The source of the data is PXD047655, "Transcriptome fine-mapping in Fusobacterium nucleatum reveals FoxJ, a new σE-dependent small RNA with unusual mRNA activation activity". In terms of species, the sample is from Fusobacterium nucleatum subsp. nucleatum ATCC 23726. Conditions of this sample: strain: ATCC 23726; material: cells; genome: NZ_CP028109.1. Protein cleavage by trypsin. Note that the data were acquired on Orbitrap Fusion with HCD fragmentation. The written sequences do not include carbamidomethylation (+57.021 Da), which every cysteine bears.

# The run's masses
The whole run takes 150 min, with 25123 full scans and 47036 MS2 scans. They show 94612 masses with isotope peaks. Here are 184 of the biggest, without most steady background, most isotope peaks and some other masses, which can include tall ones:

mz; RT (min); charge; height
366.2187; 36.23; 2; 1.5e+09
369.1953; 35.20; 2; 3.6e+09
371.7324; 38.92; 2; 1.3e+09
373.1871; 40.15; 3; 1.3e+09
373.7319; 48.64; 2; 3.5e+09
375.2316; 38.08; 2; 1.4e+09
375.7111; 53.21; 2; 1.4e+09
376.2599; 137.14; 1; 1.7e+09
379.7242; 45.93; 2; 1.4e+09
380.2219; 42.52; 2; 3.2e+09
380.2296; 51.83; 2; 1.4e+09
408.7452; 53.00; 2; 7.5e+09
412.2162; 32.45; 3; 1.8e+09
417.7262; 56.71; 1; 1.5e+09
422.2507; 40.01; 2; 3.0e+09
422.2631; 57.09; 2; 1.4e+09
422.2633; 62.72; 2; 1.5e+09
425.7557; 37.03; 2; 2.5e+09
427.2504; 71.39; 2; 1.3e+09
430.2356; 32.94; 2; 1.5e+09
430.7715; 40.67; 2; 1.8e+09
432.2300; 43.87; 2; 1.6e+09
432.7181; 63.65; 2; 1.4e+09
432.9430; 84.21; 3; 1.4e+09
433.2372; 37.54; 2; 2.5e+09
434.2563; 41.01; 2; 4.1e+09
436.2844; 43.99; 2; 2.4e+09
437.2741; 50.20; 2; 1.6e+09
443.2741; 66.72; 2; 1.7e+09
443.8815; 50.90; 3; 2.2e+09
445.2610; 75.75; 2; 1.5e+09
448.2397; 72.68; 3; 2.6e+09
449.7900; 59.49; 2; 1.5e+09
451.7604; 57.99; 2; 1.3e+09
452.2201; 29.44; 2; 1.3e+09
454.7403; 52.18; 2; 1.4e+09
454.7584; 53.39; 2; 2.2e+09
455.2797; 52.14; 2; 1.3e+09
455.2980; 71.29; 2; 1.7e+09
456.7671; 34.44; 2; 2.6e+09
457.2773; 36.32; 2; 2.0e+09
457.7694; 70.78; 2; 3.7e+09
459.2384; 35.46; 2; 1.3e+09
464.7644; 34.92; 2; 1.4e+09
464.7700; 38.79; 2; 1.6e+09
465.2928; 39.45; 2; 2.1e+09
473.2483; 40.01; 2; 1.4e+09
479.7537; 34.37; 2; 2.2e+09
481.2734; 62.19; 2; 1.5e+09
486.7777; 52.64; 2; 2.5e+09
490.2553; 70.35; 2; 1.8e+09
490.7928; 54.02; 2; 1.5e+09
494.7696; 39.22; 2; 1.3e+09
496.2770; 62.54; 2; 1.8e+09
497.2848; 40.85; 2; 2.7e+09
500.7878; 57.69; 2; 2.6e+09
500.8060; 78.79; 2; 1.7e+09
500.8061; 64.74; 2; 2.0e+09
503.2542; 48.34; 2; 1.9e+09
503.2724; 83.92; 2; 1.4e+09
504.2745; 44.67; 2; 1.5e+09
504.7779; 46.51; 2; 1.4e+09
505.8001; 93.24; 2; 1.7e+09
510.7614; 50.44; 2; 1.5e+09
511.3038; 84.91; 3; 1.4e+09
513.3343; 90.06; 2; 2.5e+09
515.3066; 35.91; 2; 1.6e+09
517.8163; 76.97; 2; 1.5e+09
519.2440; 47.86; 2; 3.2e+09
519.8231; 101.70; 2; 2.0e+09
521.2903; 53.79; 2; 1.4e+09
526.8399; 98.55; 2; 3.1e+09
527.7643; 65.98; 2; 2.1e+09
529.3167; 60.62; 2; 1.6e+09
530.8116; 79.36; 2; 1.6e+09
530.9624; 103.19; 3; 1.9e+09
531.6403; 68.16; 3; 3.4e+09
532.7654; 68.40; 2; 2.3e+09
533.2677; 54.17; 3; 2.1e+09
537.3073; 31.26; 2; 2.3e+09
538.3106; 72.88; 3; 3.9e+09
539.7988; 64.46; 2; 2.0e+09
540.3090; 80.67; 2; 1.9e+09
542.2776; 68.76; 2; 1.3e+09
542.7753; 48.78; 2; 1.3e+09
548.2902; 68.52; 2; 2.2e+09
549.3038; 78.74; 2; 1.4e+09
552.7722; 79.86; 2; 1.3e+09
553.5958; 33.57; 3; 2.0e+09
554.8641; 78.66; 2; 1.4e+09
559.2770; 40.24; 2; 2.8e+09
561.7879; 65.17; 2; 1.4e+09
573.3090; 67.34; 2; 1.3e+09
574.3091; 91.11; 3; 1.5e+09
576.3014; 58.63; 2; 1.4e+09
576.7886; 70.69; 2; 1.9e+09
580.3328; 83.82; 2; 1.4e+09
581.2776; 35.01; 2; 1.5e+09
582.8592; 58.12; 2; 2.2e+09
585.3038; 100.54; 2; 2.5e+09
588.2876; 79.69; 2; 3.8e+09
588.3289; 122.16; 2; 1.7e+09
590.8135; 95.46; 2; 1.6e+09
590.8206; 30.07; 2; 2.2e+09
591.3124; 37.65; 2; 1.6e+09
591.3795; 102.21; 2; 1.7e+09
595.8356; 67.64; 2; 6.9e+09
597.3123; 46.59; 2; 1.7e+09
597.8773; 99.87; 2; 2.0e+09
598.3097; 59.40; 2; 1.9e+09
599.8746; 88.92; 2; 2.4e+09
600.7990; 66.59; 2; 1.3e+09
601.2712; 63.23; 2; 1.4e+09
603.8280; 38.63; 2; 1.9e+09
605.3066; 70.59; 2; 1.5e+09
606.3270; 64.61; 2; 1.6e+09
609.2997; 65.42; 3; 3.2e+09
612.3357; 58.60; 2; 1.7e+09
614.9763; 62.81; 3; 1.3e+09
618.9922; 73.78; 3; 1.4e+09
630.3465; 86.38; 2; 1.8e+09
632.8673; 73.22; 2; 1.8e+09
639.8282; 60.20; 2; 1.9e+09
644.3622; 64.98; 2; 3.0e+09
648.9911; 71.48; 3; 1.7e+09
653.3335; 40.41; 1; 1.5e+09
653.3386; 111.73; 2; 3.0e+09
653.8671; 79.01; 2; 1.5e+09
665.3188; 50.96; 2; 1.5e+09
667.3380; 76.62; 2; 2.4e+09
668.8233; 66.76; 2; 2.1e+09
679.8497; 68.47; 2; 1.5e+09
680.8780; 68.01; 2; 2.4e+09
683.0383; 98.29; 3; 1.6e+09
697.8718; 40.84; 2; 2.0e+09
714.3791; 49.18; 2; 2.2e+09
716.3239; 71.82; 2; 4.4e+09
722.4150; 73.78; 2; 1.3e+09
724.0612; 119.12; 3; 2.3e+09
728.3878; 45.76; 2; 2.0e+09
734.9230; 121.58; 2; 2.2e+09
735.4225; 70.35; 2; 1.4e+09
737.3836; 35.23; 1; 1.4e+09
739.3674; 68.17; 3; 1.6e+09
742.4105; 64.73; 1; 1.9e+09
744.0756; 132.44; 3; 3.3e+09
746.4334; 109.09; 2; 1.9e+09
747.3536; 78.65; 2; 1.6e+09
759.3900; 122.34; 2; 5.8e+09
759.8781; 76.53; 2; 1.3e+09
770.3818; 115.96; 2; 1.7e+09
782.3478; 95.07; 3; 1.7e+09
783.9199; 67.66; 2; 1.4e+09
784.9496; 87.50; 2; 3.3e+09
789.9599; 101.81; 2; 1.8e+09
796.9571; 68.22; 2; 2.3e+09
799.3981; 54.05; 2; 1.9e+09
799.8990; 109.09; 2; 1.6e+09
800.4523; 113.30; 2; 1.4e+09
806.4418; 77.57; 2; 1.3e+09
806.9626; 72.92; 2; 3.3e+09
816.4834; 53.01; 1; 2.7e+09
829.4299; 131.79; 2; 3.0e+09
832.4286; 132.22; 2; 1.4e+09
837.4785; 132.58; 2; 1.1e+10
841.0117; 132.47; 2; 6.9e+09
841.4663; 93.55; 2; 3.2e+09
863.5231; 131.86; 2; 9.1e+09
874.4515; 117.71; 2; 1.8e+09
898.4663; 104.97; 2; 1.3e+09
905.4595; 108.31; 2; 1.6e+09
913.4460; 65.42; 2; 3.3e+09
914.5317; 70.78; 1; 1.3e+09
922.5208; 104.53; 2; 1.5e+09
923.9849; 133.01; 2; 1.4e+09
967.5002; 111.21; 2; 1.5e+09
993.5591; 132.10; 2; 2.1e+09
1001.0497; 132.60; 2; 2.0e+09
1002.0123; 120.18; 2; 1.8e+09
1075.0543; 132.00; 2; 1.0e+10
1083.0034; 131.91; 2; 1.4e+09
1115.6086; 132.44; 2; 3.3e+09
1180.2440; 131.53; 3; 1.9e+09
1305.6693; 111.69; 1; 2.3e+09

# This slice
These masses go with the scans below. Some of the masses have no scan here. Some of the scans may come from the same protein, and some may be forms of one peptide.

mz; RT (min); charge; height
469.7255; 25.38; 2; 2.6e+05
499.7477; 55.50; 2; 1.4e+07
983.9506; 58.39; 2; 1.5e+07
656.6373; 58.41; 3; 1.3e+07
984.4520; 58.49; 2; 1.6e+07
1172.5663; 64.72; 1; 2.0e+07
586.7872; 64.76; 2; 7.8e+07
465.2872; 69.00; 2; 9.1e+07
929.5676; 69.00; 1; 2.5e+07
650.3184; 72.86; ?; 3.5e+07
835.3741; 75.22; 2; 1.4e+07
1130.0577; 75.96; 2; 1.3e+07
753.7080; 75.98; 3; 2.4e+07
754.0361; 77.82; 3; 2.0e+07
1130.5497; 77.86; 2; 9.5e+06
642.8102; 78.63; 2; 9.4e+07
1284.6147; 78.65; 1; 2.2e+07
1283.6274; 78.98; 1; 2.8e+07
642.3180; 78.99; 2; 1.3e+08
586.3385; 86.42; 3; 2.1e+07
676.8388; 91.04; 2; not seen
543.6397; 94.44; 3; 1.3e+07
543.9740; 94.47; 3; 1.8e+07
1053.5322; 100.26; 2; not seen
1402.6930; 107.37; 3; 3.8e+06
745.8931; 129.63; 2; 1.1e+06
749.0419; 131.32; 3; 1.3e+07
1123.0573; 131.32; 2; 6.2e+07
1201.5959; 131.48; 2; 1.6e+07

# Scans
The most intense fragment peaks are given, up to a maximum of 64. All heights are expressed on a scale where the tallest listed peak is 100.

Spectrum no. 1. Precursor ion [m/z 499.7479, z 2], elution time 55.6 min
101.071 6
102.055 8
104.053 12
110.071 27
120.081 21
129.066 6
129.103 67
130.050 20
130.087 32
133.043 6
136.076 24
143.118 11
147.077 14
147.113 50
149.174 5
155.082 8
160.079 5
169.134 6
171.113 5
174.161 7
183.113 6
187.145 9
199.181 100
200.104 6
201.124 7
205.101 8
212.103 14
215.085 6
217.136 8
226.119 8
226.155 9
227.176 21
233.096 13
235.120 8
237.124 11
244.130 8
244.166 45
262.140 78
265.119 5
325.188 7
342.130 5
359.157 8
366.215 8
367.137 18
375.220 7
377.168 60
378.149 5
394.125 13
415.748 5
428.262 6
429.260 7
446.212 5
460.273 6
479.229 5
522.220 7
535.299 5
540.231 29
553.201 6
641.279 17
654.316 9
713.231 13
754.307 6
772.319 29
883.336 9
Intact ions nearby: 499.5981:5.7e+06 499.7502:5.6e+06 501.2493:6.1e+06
Rank 1: LIMTYN[Deamidated]DK
Posterior probability: 0.99
Protein: MORN repeat protein (HMPREF0397_0397, D5RB12)
Assigned peaks: a2 199.181, y2 262.140, y1-H2O 129.103, y3 377.168, y1 147.113, y1-NH3 130.087, y4 540.231, y6 772.319, immonium Y 136.076, b2 227.176, y5 641.279, int(MT) 233.096, int(YN[Deamidated]D) 394.125, immonium M 104.053, int(TY-CO) 237.124, y3-H2O 359.157, int(MT-CO) 205.101, y2-H2O 244.130, y4-H2O 522.220, int(MT-H2O) 215.085, y6-H2O 754.307, y6-NH3^2 378.149, int(TY) 265.119

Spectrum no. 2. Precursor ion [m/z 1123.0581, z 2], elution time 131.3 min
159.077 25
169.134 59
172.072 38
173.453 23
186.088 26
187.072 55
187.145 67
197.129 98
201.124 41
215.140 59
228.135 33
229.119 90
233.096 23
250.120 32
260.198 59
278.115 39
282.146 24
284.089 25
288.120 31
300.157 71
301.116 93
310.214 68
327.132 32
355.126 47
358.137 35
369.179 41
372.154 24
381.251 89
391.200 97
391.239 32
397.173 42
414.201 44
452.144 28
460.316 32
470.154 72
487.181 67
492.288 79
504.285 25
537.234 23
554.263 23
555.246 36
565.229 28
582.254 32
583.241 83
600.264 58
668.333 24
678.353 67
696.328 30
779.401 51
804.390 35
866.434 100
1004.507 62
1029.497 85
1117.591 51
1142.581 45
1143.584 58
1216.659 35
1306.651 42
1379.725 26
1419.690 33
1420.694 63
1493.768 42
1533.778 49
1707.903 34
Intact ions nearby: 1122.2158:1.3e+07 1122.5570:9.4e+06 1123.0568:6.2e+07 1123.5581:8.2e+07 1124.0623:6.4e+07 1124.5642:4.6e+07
Rank 1: IDANGEIINYLYSTGETMLK
Posterior probability: 0.99
Protein: MORN repeat protein (HMPREF0397_0397, D5RB12)
Assigned peaks: y8 866.434, int(INY) 391.200, int(DAN) 301.116, b2 229.119, y9 1029.497, b6-NH3 583.241, y4 492.288, b3 300.157, y6 678.353, y2 260.198, b6 600.264, y10 M+1 1143.584, y7 779.401, y10 1142.581, b4 414.201, b4-NH3 397.173, a2 201.124, int(DANG) 358.137, y12 1419.690, b6-H2O 582.254, y3 391.239, int(TGE) 288.120, b7-NH3 696.328, int(IINY) 504.285, int(ANGE) 372.154, b3-H2O 282.146, int(NYLY) 554.263

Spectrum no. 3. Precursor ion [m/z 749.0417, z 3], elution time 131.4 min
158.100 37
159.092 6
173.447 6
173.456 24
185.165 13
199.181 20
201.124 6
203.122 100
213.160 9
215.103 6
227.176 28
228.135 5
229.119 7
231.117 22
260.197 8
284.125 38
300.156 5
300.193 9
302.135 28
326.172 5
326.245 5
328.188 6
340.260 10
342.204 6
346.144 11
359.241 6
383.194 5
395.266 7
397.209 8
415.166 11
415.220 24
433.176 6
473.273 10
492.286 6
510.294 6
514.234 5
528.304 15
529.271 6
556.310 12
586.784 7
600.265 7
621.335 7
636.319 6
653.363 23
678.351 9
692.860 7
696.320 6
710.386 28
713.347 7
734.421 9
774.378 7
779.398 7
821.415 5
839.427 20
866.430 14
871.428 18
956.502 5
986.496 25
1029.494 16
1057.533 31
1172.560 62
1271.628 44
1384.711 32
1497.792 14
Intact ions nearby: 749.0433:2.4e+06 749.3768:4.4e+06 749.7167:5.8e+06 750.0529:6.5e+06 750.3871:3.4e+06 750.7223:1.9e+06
Same neutral mass as scan 2, at another charge and at about the same time. Recurring here: scan 2's b3, b6, y2, y4, y6, y7, y8 and y9.
Rank 1: IDANGEIINYLYSTGETMLK
Posterior probability: 0.90
Protein: MORN repeat protein (HMPREF0397_0397, D5RB12)
Assigned peaks: y9 1029.494, y8 866.430, y6 678.351, y2 260.197, b6 600.265, y7 779.398, y5 621.335, b7 713.347, b2 229.119, y4 492.286, a2 201.124, b7-NH3 696.320, b3 300.156

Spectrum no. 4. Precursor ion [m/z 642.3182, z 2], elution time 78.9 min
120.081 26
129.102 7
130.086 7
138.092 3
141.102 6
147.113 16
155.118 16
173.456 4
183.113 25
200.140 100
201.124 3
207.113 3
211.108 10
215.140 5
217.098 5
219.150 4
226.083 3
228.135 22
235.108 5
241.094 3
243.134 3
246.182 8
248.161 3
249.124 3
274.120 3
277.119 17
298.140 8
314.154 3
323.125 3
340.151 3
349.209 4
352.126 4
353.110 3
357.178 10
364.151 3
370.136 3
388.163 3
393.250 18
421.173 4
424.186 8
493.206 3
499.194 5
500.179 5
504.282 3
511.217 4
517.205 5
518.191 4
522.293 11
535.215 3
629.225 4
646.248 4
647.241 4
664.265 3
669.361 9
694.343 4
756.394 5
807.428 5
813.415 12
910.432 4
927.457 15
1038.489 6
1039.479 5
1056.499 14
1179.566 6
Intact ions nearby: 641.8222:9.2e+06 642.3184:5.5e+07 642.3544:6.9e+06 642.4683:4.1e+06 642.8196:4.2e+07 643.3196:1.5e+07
Rank 1: NLENGSFEFVK
Posterior probability: 0.99
Protein: MORN repeat protein (HMPREF0397_0397, D5RB12)
Assigned peaks: a2 200.140, immonium F 120.081, b2 228.135, y3 393.250, int(FE) 277.119, y1 147.113, y8 927.457, y9 1056.499, y7 813.415, y4 522.293, b2-NH3 211.108, b3 357.178, y5 669.361, y2 246.182, int(FEF) 424.186, y1-H2O 129.102, y1-NH3 130.086, y9-H2O 1038.489, int(SF-H2O) 217.098, int(LE-CO) 215.140, y9-NH3 1039.479, int(SF) 235.108, y6 756.394, y8-NH3 910.432, int(GSFE) 421.173, b5-NH3 511.217, y4-H2O 504.282, int(SFE) 364.151, int(FE-CO) 249.124, b3-NH3 340.151, int(SF-CO) 207.113, int(LE) 243.134

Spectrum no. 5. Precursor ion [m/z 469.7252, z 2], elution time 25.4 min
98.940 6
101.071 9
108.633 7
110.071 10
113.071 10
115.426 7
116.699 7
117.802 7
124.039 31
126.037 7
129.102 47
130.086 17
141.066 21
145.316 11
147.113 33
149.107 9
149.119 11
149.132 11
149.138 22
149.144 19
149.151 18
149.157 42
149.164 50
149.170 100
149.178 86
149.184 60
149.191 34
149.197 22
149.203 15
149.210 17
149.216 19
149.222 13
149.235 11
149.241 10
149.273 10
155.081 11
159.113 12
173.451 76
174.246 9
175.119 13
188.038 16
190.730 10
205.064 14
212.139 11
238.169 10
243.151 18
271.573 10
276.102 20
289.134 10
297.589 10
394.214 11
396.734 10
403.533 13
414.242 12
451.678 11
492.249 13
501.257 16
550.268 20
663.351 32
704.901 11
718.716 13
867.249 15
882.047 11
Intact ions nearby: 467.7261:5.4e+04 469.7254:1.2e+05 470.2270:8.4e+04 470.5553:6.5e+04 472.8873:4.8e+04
Rank 1: none found

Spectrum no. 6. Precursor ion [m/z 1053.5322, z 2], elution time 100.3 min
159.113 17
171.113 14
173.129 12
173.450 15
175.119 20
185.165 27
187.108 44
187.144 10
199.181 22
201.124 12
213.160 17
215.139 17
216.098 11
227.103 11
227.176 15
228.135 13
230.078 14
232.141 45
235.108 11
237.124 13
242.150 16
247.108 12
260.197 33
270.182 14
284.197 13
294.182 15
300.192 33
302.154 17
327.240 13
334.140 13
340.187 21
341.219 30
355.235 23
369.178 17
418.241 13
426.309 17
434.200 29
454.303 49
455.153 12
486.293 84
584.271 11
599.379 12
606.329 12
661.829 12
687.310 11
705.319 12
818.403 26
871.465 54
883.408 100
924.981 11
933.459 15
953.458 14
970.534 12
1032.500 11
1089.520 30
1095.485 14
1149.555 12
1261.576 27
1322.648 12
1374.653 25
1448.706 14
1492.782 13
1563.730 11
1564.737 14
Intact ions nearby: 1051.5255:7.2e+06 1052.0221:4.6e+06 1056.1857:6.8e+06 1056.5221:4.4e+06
Rank 1: VLEDDGLLKDDHYWLFK
Posterior probability: 0.60
Other candidates: anything else, probability 0.40
Protein: Thiamine biosynthesis protein (HMPREF0397_0208, D5RAH3), if the peptide is right
Assigned peaks: a2 185.165, b2 213.160, y2 294.182

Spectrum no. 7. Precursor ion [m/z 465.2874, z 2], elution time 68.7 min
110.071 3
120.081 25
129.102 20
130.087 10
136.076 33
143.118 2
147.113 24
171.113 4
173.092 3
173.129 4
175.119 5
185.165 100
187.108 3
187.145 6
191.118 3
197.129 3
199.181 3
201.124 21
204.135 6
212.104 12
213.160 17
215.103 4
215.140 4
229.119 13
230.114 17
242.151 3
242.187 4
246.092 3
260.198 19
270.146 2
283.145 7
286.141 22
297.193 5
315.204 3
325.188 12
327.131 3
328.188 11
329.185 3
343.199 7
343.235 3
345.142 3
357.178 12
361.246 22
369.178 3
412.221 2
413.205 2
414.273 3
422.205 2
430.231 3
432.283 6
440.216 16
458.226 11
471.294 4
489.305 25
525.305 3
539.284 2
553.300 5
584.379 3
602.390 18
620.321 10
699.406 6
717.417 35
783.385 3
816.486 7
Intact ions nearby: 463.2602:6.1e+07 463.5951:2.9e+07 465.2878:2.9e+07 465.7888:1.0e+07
Rank 1: LVDIGATLK
Posterior probability: 0.99
Protein: MORN repeat protein (HMPREF0397_0397, D5RB12)
Assigned peaks: a2 185.165, y7 717.417, y5 489.305, y1 147.113, int(DIG) 286.141, y3 361.246, int(DI-CO) 201.124, y1-H2O 129.102, y2 260.198, y6 602.390, int(GAT) 230.114, b2 213.160, int(DI) 229.119, int(DIGA) 357.178, int(GAT-H2O) 212.104, b3 328.188, y1-NH3 130.087, y8 816.486, int(IGAT) 343.199, y4 432.283, int(TL-CO) 187.145, y7-H2O 699.406, int(TL) 215.140, y2-H2O 242.187, y5-H2O 471.294, int(IG) 171.113, int(VD) 215.103, int(IGA) 242.151, int(TL-H2O) 197.129, int(VD-CO) 187.108, y4-H2O 414.273, int(AT) 173.092, y6-H2O 584.379, y3-H2O 343.235, int(IG-CO) 143.118

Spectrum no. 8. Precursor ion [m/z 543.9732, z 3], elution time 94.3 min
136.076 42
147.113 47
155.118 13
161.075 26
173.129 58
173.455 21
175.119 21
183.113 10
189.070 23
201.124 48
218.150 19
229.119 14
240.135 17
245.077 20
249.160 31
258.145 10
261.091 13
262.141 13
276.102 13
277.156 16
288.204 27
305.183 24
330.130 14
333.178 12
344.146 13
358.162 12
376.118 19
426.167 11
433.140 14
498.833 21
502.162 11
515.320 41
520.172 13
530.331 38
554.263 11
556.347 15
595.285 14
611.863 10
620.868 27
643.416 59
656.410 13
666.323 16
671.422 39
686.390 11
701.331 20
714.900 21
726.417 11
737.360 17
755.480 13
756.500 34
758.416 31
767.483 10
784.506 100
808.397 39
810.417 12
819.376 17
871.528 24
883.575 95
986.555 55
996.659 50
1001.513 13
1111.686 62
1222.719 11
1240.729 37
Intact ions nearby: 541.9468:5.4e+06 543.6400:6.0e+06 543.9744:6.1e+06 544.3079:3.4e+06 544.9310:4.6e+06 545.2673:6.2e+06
Rank 1: LSGMEDLVLRPLSAK picked at isotope +1
Posterior probability: 0.99
Protein: Thiamine biosynthesis protein (HMPREF0397_0208, D5RAH3)
Assigned peaks: y7 784.506, y8 883.575, y10 1111.686, a2 173.129, y9 996.659, b2 201.124, y1 147.113, y5 515.320, y6 671.422, y11 1240.729, y5-H2O^2 249.160, y14^2 758.416, y11^2 620.868, int(GM-CO) 161.075, y3 305.183, int(GM) 189.070, y9^2 498.833, y13^2 714.900, int(ED) 245.077, y2 218.150, int(MED) 376.118, b3-H2O 240.135, y10^2 556.347, int(DL) 229.119, int(GMED) 433.140, int(SGM) 276.102, int(ME) 261.091, int(EDL) 358.162, y12^2 686.390, y11-H2O 1222.719, y7-NH3 767.483, b3 258.145, b2-H2O 183.113, y11-H2O^2 611.863

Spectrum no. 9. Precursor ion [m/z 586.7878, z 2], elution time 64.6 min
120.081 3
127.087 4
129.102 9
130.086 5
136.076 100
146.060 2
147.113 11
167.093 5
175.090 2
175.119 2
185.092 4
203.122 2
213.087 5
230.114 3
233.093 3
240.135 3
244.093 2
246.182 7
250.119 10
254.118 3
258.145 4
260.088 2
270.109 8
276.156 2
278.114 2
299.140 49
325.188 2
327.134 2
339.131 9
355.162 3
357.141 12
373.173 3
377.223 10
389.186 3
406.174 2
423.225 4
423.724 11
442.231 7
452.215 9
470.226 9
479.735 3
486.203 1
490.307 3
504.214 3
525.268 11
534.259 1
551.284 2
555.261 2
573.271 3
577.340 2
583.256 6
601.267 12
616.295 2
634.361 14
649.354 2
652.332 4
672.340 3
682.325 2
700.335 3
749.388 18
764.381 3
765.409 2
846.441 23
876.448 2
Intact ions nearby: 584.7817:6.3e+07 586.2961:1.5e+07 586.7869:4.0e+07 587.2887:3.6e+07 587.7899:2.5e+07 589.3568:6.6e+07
Rank 1: YYPDGSIMVK
Posterior probability: 0.99
Protein: MORN repeat protein (HMPREF0397_0397, D5RB12)
Assigned peaks: immonium Y 136.076, a2 299.140, y8 846.441, y7 749.388, y6 634.361, int(PDGS) 357.141, int(PDGSIM) 601.267, y8^2 423.724, y1 147.113, y3 377.223, y1-H2O 129.102, int(PDGSI) 470.226, int(PDG) 270.109, y2 246.182, int(PD) 213.087, y1-NH3 130.086, int(PD-CO) 185.092, int(GSI) 258.145, int(GSI-H2O) 240.135, int(DGSI) 373.173, int(GSIM) 389.186, y4 490.307, b2 327.134, b3-H2O 406.174, y5 577.340, int(DGS) 260.088

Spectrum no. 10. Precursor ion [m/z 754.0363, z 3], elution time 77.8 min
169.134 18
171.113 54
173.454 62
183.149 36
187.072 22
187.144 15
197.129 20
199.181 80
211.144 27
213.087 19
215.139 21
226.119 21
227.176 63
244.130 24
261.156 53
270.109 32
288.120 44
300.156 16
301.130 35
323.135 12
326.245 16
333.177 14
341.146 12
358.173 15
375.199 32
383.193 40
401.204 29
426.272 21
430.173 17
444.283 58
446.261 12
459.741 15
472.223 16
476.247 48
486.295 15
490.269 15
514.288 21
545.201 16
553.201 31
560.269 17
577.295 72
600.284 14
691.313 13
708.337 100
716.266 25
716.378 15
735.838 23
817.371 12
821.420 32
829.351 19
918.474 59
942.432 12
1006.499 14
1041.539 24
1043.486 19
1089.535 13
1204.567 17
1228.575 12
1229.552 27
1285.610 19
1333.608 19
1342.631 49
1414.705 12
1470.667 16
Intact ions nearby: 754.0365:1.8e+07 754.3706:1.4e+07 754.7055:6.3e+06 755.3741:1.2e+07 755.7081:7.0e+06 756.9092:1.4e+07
Rank 1: IGETLIYHEN[Deamidated]GNPLMTTNNK
Posterior probability: 0.98
Protein: MORN repeat protein (HMPREF0397_0397, D5RB12)
Assigned peaks: y6 708.337, int(LI-CO) 199.181, y5 577.295, int(LI) 227.176, y8 918.474, b2 171.113, y2 261.156, b12 1342.631, y4 476.247, int(GET) 288.120, b4-H2O 383.193, int(PL-CO) 183.149, int(YH) 301.130, y3 375.199, int(GET-H2O) 270.109, y7 821.420, b4 401.204, int(PL) 211.144, y2-NH3 244.130, y13^2 735.838, int(GE) 187.072, int(TL) 215.139, b5 514.288, int(TL-H2O) 197.129, y12 1333.608, int(YHE) 430.173, y5-NH3 560.269, y11 1204.567, y13 1470.667, b3 300.156, int(YHEN[Deamidated]) 545.201, y8^2 459.741, int(TL-CO) 187.144, y3-NH3 358.173, a5 486.295, y6-NH3 691.313, y10 1089.535, y14^2 817.371

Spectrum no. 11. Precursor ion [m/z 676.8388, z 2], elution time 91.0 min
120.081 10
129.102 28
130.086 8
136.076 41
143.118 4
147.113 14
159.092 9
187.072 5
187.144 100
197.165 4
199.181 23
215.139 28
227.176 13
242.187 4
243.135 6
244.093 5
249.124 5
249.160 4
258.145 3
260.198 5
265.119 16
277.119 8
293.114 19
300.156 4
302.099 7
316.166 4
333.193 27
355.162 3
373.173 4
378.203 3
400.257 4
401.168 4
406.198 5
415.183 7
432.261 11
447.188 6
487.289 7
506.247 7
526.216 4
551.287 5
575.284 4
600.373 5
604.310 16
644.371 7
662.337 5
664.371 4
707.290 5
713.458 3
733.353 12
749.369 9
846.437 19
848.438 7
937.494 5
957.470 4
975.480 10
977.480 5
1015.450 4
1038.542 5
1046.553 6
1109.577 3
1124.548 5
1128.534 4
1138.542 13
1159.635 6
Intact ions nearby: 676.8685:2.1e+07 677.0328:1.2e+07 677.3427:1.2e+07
Rank 1: TLYELEGDVWK
Posterior probability: 0.99
Protein: MORN repeat protein (HMPREF0397_0397, D5RB12)
Assigned peaks: a2 187.144, immonium Y 136.076, y1-H2O 129.102, b2 215.139, y2 333.193, int(YE) 293.114, y7 846.437, int(YE-CO) 265.119, y5 604.310, y1 147.113, y9 1138.542, y6 733.353, y3 432.261, y8 975.480, b6 749.369, immonium W 159.092, y1-NH3 130.086, int(LEGD) 415.183, int(EGD) 302.099, int(EL) 243.135, int(EG) 187.072, int(LYE) 406.198, int(LEG) 300.156, int(EGDV) 401.168, y2-NH3 316.166, y8-H2O 957.470, b3 378.203

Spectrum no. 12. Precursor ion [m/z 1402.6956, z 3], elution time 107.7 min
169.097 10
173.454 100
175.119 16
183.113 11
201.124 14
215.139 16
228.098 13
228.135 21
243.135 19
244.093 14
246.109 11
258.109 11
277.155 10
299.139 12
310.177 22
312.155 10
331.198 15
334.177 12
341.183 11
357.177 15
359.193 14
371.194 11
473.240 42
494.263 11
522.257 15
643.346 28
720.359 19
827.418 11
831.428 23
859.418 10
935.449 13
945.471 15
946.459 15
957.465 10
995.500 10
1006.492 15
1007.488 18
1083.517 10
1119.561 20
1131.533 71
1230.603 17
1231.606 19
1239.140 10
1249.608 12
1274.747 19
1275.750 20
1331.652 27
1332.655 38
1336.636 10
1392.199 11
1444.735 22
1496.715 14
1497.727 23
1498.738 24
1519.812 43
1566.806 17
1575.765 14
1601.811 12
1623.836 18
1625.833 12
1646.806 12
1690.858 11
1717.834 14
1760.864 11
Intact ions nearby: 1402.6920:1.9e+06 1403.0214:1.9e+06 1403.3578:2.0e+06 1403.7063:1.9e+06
Rank 1: unassigned

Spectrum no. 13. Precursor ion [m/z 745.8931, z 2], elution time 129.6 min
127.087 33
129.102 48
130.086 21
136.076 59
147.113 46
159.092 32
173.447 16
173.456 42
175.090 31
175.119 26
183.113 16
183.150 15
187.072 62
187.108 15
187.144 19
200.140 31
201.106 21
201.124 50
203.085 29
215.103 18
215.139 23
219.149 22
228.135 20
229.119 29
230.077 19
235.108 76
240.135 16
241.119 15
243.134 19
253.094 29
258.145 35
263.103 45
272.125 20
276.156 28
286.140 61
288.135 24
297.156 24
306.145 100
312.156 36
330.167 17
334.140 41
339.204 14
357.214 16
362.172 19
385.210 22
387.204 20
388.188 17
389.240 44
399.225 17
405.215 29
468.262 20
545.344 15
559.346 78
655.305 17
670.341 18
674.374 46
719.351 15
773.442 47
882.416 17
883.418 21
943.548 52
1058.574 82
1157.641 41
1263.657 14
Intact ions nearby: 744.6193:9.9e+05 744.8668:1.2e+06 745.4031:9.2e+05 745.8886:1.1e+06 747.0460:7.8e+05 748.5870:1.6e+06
Rank 1: AN[Deamidated]FVDGLVDGLLEK
Posterior probability: 0.98
Protein: MORN repeat protein (HMPREF0397_0397, D5RB12)
Assigned peaks: a3 306.145, y10 1058.574, y5 559.346, b2 187.072, int(DGL) 286.140, y9 943.548, y1-H2O 129.102, y7 773.442, y6 674.374, y1 147.113, y3 389.240, y11 1157.641, b3 334.140, y2-H2O 258.145, y2 276.156, int(VDGL) 385.210, y1-NH3 130.086, int(VDG) 272.125, int(N[Deamidated]FV) 362.172, int(DGLL) 399.225

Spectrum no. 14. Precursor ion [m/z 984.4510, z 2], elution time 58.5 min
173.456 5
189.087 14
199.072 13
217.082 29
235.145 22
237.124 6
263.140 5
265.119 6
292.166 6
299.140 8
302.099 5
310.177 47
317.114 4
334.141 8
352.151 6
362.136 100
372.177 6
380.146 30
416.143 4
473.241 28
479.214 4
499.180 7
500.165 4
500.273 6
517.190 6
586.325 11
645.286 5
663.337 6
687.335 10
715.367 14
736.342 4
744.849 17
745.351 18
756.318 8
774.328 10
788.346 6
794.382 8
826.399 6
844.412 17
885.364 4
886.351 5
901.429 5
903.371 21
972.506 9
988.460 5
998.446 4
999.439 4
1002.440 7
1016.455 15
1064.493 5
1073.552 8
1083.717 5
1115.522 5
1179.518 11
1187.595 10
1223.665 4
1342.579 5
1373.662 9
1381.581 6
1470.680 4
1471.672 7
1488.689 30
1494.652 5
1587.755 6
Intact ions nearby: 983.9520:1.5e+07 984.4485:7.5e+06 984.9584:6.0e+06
Rank 1: DTYVN[Deamidated]GENTKEEIYYK picked at isotope +1
Posterior probability: 0.90
Protein: MORN repeat protein (HMPREF0397_0397, D5RB12)
Assigned peaks: b3-H2O 362.136, y2 310.177, y12 1488.689, b3 380.146, b2 217.082, y3 473.241, int(YV-CO) 235.145, y12^2 M+1 745.351, y6 844.412, y12^2 744.849, y5 715.367, a2 189.087, b2-H2O 199.072, y4 586.325, y11^2 687.335, y9 1187.595, y11 1373.662, y7 972.506, y8 1073.552, y13^2 794.382, y12-NH3 1471.672, y2-H2O 292.166, b12 1381.581, y13 1587.755, y6-H2O 826.399, int(TY-CO) 237.124, a3 352.151, int(TY) 265.119, int(KEEI) 500.273, int(EEI) 372.177, int(N[Deamidated]GE) 302.099, int(YV) 263.140, b13 1494.652, y12-H2O 1470.680, b4 479.214, int(N[Deamidated]GEN) 416.143

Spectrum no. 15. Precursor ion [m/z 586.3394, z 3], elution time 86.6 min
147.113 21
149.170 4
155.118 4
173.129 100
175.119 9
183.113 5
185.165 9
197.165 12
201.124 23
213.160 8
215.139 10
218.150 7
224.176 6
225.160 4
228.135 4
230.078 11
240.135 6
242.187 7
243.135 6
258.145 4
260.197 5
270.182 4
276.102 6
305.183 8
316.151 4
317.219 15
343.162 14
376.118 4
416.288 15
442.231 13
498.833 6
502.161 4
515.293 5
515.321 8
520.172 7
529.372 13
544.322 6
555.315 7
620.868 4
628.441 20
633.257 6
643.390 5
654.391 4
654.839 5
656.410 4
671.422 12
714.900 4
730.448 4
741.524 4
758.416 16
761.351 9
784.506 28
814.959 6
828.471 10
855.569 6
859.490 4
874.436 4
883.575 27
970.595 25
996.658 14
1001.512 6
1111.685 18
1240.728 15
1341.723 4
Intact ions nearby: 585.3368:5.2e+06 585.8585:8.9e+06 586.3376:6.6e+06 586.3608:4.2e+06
Rank 1: KLSGMEDLVLRPLSAK
Posterior probability: 0.99
Protein: Thiamine biosynthesis protein (HMPREF0397_0208, D5RAH3)
Assigned peaks: y7 784.506, y8 883.575, y2-NH3 201.124, y1 147.113, y10 1111.685, y14^2 758.416, y11 1240.728, y9 996.658, y6 671.422, b7 761.351, y3 305.183, y5 515.321, b2 242.187, y2 218.150, y9^2 498.833, y15^2 814.959, int(LSG-H2O) 240.135, b2-H2O 224.176, int(SGM) 276.102, y11^2 620.868, int(LSG) 258.145, y13^2 714.900, b8 874.436, y6-NH3 654.391, int(MED) 376.118, b2-NH3 225.160
Probably co-isolated: TVDNIVLVGIK (2+, m/z 585.86): y2 260.197, b3 316.151, y3 317.219, y4 416.288, y5 529.372, y6 628.441, y7 741.524, y8 855.569, y9 970.595

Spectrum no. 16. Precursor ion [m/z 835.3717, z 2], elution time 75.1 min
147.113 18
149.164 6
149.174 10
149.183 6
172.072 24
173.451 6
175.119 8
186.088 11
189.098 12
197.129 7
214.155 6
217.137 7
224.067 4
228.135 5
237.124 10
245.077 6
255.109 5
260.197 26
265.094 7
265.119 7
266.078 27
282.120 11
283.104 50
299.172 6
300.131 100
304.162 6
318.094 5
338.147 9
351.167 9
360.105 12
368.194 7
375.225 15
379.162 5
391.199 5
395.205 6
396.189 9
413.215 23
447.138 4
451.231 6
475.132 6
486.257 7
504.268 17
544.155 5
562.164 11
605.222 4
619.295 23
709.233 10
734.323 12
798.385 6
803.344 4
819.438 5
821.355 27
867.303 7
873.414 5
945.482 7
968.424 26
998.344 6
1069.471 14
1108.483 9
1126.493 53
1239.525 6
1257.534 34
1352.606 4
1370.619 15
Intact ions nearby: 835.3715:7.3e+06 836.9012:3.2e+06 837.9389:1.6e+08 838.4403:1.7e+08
Rank 1: NGQLMGTFSDDEDLK
Posterior probability: 0.99
Protein: MORN repeat protein (HMPREF0397_0397, D5RB12)
Assigned peaks: b3 300.131, y10 1126.493, b3-NH3 283.104, y11 1257.534, y7 821.355, y2 260.197, y8 968.424, b2 172.072, y5 619.295, b4 413.215, y1 147.113, y4 504.268, y12 1370.619, y3 375.225, y9 1069.471, y6 734.323, int(DDE) 360.105, int(GQ) 186.088, b3-H2O 282.120, y10-H2O 1108.483, b4-NH3 396.189, y4-H2O 486.257, int(DDED) 475.132, int(DE) 245.077, b4-H2O 395.205, y11-H2O 1239.525, int(GQL) 299.172, int(SDD) 318.094, y7-H2O 803.344, y12-H2O 1352.606, int(SDDE) 447.138

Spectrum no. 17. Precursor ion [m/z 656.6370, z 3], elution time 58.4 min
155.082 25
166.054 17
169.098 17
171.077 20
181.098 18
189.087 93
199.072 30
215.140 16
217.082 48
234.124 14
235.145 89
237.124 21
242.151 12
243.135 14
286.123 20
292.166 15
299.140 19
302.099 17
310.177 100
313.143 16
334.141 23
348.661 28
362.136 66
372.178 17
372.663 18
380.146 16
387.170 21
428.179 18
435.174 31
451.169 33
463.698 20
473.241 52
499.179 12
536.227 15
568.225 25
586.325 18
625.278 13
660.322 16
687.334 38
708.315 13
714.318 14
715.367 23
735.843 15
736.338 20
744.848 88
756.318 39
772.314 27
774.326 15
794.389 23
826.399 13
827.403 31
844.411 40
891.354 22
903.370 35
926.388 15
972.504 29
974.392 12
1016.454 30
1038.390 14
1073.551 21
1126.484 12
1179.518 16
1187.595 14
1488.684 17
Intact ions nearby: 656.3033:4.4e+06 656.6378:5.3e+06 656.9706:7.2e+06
Rank 1: DTYVN[Deamidated]GENTKEEIYYK picked at isotope +1
Posterior probability: 0.90
Protein: MORN repeat protein (HMPREF0397_0397, D5RB12)
Assigned peaks: y2 310.177, a2 189.087, y12^2 744.848, b3-H2O 362.136, y3 473.241, b2 217.082, y6 844.411, y11^2 687.334, y6-H2O M+1 827.403, b2-H2O 199.072, y7 972.504, y5 715.367, y13^2 794.389, y8 1073.551, y3^2 237.124, y12-NH3^2 736.338, y4 586.325, y12 1488.684, int(EEI) 372.178, int(N[Deamidated]GE) 302.099, int(EI-CO) 215.140, b3 380.146, y2-H2O 292.166, y12-H2O^2 735.843, int(EI) 243.135, y9 1187.595, y6-H2O 826.399

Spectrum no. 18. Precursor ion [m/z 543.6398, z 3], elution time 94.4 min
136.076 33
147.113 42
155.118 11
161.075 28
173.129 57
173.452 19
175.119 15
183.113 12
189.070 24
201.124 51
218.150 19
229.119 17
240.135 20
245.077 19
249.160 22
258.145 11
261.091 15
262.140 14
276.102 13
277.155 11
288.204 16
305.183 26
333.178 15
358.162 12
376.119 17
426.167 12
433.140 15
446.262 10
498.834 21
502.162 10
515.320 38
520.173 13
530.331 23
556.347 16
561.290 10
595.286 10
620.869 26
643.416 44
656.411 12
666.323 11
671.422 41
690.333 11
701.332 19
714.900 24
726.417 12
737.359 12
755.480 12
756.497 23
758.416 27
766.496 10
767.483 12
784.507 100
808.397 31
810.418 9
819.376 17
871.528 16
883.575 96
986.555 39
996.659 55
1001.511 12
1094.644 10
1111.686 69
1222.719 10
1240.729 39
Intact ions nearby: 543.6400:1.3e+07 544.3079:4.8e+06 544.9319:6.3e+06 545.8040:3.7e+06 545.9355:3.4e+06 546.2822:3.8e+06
Against scan 15, this peptide measures about 128.10 Da lighter. Recurring here: that scan's y8, y9, y9^2, y10, y11, y11^2, y13^2 and y14^2.
Rank 1: LSGMEDLVLRPLSAK
Posterior probability: 0.99
Protein: Thiamine biosynthesis protein (HMPREF0397_0208, D5RAH3)
Assigned peaks: y7 784.507, y8 883.575, y10 1111.686, a2 173.129, y9 996.659, b2 201.124, y1 147.113, y6 671.422, y11 1240.729, y5 515.320, int(GM-CO) 161.075, y14^2 758.416, y11^2 620.869, y3 305.183, y13^2 714.900, int(GM) 189.070, y5-H2O^2 249.160, y9^2 498.834, b3-H2O 240.135, int(ED) 245.077, y2 218.150, int(MED) 376.119, int(DL) 229.119, y10^2 556.347, int(GMED) 433.140, int(ME) 261.091, int(SGM) 276.102, int(EDL) 358.162, b2-H2O 183.113, y7-NH3 767.483, b3 258.145, y11-H2O 1222.719, y7-H2O 766.496

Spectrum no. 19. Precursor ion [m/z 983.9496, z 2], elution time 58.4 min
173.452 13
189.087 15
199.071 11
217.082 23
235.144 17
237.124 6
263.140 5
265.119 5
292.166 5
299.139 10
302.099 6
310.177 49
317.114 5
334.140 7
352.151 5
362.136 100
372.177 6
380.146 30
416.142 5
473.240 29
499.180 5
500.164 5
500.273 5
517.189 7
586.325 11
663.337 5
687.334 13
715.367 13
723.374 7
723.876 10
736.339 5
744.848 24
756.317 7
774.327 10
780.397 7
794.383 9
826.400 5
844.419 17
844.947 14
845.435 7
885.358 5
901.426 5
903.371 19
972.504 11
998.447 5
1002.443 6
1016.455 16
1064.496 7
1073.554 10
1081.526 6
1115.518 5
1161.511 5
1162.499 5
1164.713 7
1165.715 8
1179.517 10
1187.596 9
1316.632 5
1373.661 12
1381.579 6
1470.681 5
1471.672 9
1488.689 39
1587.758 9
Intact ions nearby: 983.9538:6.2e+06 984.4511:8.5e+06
Rank 1: DTYVN[Deamidated]GENTKEEIYYK
Posterior probability: 0.99
Protein: MORN repeat protein (HMPREF0397_0397, D5RB12)
Assigned peaks: b3-H2O 362.136, y2 310.177, y12 1488.689, b3 380.146, y3 473.240, y12^2 744.848, b2 217.082, int(YV-CO) 235.144, a2 189.087, y11^2 687.334, y5 715.367, y11 1373.661, y7 972.504, y4 586.325, b2-H2O 199.071, y8 1073.554, y9 1187.596, y13^2 794.383, y12-NH3 1471.672, y13 1587.758, int(TY-CO) 237.124, b12 1381.579, int(EEI) 372.177, int(N[Deamidated]GE) 302.099, y12-NH3^2 736.339, int(YV) 263.140, a3 352.151, int(KEEI) 500.273, y12-H2O 1470.681, y10 1316.632, y2-H2O 292.166, y6-H2O 826.400, int(TY) 265.119, int(N[Deamidated]GEN) 416.142

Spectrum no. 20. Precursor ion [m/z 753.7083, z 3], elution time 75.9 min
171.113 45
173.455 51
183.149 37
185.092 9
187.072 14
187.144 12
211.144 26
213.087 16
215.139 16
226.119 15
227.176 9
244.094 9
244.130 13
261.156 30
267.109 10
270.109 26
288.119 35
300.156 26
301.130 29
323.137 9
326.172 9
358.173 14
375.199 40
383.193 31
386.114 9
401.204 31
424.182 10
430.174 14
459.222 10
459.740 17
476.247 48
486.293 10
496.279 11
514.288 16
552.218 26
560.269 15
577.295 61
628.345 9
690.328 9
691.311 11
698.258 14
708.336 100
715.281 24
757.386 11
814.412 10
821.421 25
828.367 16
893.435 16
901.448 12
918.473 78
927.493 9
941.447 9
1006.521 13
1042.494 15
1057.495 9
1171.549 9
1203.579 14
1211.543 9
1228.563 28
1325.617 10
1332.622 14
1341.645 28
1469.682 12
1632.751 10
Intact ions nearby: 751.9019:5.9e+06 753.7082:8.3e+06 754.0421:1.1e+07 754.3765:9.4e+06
Relative to scan 10, this peptide measures about 0.98 Da lighter. Recurring here: scan 10's y2, y3, y4, y5, y6, y7, y8 and y8^2. Shifted by that mass: scan 10's b12 to 1341.645, y11 to 1203.579, y12 to 1332.622, y13 to 1469.682.
Rank 1: IGETLIYHENGNPLMTTNNK
Posterior probability: 0.99
Protein: MORN repeat protein (HMPREF0397_0397, D5RB12)
Assigned peaks: y6 708.336, y8 918.473, y5 577.295, y4 476.247, b2 171.113, y3 375.199, int(PL-CO) 183.149, int(GET) 288.119, b4 401.204, b4-H2O 383.193, y2 261.156, int(YH) 301.130, b12 1341.645, int(PL) 211.144, int(GET-H2O) 270.109, b3 300.156, y7 821.421, y8^2 459.740, int(TL) 215.139, b5 514.288, y5-NH3 560.269, int(YHE) 430.174, int(GE) 187.072, y11 1203.579, y3-NH3 358.173, y12 1332.622, y2-NH3 244.130, int(TL-CO) 187.144, y8-NH3 901.448, y13 1469.682, b5-H2O 496.279, y6-NH3 691.311, int(HE) 267.109, y4-NH3 459.222, a5 486.293, y14 1632.751, int(EN) 244.094, int(LI) 227.176, b8 927.493, y6-H2O 690.328

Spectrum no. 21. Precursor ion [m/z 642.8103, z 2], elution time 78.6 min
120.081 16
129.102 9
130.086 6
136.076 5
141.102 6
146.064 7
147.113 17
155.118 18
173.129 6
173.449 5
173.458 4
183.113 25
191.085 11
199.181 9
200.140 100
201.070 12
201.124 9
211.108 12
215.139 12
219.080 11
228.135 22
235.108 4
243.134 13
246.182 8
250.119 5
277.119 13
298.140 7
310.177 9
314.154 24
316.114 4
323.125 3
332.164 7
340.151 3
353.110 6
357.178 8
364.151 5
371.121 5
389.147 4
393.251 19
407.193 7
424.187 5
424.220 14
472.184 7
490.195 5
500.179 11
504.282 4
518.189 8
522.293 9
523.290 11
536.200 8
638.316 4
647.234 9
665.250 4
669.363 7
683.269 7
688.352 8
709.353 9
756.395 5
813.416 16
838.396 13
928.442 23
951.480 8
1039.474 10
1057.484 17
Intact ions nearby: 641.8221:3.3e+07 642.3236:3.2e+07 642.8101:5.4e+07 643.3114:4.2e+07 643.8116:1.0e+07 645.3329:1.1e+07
Relative to scan 4, the neutral mass is about 0.98 Da heavier. The peaks in common include scan 4's b3, y1, y2, y3, y4, y5, y6 and y7. Shifted by that mass: scan 4's y8 to 928.442, y9 to 1057.484.
Rank 1: NLEN[Deamidated]GSFEFVK
Posterior probability: 0.99
Protein: MORN repeat protein (HMPREF0397_0397, D5RB12)
Assigned peaks: a2 200.140, y8 928.442, b2 228.135, y3 393.251, y1 147.113, y9 1057.484, immonium F 120.081, y7 813.416, int(FE) 277.119, int(LE) 243.134, b2-NH3 211.108, int(LE-CO) 215.139, y9-H2O 1039.474, y4 522.293, y1-H2O 129.102, b3 357.178, y2 246.182, y5 669.363, y1-NH3 130.086, int(FEF) 424.187, y6 756.395, int(SFE) 364.151, y4-H2O 504.282, int(SF) 235.108, b3-NH3 340.151

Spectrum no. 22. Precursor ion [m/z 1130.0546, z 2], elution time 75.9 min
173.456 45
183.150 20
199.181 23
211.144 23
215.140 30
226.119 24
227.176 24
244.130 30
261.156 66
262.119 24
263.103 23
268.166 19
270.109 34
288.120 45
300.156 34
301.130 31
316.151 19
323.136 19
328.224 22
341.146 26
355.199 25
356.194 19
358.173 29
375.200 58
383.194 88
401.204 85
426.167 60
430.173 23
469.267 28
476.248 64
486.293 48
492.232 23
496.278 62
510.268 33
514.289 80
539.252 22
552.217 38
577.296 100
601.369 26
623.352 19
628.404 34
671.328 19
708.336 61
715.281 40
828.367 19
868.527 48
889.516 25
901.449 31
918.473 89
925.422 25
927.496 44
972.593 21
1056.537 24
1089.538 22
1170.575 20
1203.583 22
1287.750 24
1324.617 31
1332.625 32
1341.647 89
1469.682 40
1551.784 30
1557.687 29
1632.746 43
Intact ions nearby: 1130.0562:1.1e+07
The same neutral mass as scan 20, at another charge and at about the same time. Recurring here: that scan's y4, y5, y6, y8, y11, y12, y13 and y14.
Rank 1: IGETLIYHENGNPLMTTNNK
Posterior probability: 0.99
Protein: MORN repeat protein (HMPREF0397_0397, D5RB12)
Assigned peaks: y5 577.296, b12 1341.647, y8 918.473, b4-H2O 383.194, b4 401.204, b5 514.289, y2 261.156, y4 476.248, b5-H2O 496.278, y6 708.336, y3 375.200, a5 486.293, int(GET) 288.120, b8 927.496, y14 1632.746, y13 1469.682, int(GET-H2O) 270.109, b3 300.156, y12 1332.625, y8-NH3 901.449, int(YH) 301.130, b12-NH3 1324.617, y2-NH3 244.130, b14 1551.784, int(TL) 215.140, y3-NH3 358.173, b9 1056.537, int(LI) 227.176, int(LI-CO) 199.181, int(YHE) 430.173, int(PL) 211.144, y11 1203.583, int(TLI) 328.224, y10 1089.538, b10 1170.575, int(PL-CO) 183.150, b12^2 671.328

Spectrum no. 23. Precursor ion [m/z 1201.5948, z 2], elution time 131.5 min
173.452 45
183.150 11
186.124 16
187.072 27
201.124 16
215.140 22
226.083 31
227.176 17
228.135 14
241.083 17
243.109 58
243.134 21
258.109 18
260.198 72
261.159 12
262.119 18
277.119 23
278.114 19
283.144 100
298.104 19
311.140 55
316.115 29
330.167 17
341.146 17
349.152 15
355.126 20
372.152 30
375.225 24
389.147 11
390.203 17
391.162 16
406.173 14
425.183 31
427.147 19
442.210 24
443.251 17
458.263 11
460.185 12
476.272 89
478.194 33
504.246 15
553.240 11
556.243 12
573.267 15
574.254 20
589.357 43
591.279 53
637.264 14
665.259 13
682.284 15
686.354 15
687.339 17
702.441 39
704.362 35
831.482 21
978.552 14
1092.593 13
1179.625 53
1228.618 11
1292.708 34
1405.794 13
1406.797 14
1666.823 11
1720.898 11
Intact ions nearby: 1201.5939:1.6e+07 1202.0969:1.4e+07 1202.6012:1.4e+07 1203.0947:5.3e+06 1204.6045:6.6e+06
Rank 1: FYNQEGEEIISNFELITDIK
Posterior probability: 0.99
Protein: MORN repeat protein (HMPREF0397_0397, D5RB12)
Assigned peaks: a2 283.144, y4 476.272, y2 260.198, int(NQ) 243.109, b2 311.140, y10 1179.625, y5 589.357, y6 702.441, y11 1292.708, int(SNFE) 478.194, b3 425.183, int(NQE) 372.152, int(EGE) 316.115, int(EG) 187.072, y3 375.225, int(FE) 277.119, int(IT) 215.140, int(EI) 243.134, y7 831.482, int(YN) 278.114, int(EGE-H2O) 298.104, int(QE) 258.109, int(NF) 262.119, int(FEL) 390.203, int(ITD) 330.167, int(EIIS) 443.251, int(II) 227.176, int(IS) 201.124, int(NFE) 391.162, int(NFEL) 504.246, int(SNF) 349.152, b5 682.284, y8 978.552, int(YNQ) 406.173, y12 M+1 1406.797, y9 1092.593, y12 1405.794, b5-NH3 665.259, b4 553.240, y15 1720.898, y4-H2O 458.263

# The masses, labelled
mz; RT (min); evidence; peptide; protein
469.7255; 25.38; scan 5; unknown; -
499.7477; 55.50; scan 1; LIMTYN[Deamidated]DK; MORN repeat protein (D5RB12)
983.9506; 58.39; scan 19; DTYVN[Deamidated]GENTKEEIYYK; MORN repeat protein (D5RB12)
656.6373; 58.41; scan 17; DTYVN[Deamidated]GENTKEEIYYK picked at isotope +1; MORN repeat protein (D5RB12)
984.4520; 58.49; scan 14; DTYVN[Deamidated]GENTKEEIYYK picked at isotope +1; MORN repeat protein (D5RB12)
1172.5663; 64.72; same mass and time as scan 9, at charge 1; YYPDGSIMVK; MORN repeat protein (D5RB12)
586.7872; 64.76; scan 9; YYPDGSIMVK; MORN repeat protein (D5RB12)
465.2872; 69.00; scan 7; LVDIGATLK; MORN repeat protein (D5RB12)
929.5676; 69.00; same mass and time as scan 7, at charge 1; LVDIGATLK; MORN repeat protein (D5RB12)
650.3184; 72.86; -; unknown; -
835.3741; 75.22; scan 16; NGQLMGTFSDDEDLK; MORN repeat protein (D5RB12)
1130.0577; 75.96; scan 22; IGETLIYHENGNPLMTTNNK; MORN repeat protein (D5RB12)
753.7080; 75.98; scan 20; IGETLIYHENGNPLMTTNNK; MORN repeat protein (D5RB12)
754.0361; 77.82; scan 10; IGETLIYHEN[Deamidated]GNPLMTTNNK; MORN repeat protein (D5RB12)
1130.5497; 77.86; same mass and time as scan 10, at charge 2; IGETLIYHEN[Deamidated]GNPLMTTNNK; MORN repeat protein (D5RB12)
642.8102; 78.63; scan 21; NLEN[Deamidated]GSFEFVK; MORN repeat protein (D5RB12)
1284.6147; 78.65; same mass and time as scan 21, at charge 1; NLEN[Deamidated]GSFEFVK; MORN repeat protein (D5RB12)
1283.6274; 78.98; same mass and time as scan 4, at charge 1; NLENGSFEFVK; MORN repeat protein (D5RB12)
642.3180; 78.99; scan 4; NLENGSFEFVK; MORN repeat protein (D5RB12)
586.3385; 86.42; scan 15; KLSGMEDLVLRPLSAK; Thiamine biosynthesis protein (D5RAH3)
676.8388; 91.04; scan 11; TLYELEGDVWK; MORN repeat protein (D5RB12)
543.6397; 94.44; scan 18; LSGMEDLVLRPLSAK; Thiamine biosynthesis protein (D5RAH3)
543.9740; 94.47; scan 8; LSGMEDLVLRPLSAK picked at isotope +1; Thiamine biosynthesis protein (D5RAH3)
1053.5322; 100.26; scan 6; VLEDDGLLKDDHYWLFK (uncertain); Thiamine biosynthesis protein (D5RAH3), if the peptide is right
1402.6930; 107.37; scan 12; unknown; -
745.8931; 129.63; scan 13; AN[Deamidated]FVDGLVDGLLEK; MORN repeat protein (D5RB12)
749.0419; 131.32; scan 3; IDANGEIINYLYSTGETMLK; MORN repeat protein (D5RB12)
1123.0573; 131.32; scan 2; IDANGEIINYLYSTGETMLK; MORN repeat protein (D5RB12)
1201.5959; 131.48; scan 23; FYNQEGEEIISNFELITDIK; MORN repeat protein (D5RB12)

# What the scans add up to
- Scans 1, 2, 3, 4, 7, 9, 10, 11, 13, 14, 16, 17, 19, 20, 21, 22 and 23: 11 peptides of MORN repeat protein (HMPREF0397_0397, D5RB12). These scans cover residues 53-107, 115-142, 162-181, 189-208 and 243-273 of its 276 residues.
- Scans 8, 15 and 18: 2 peptides of Thiamine biosynthesis protein (HMPREF0397_0208, D5RAH3). These scans cover residues 131-146 of its 333 residues. Scan 6 may belong here too.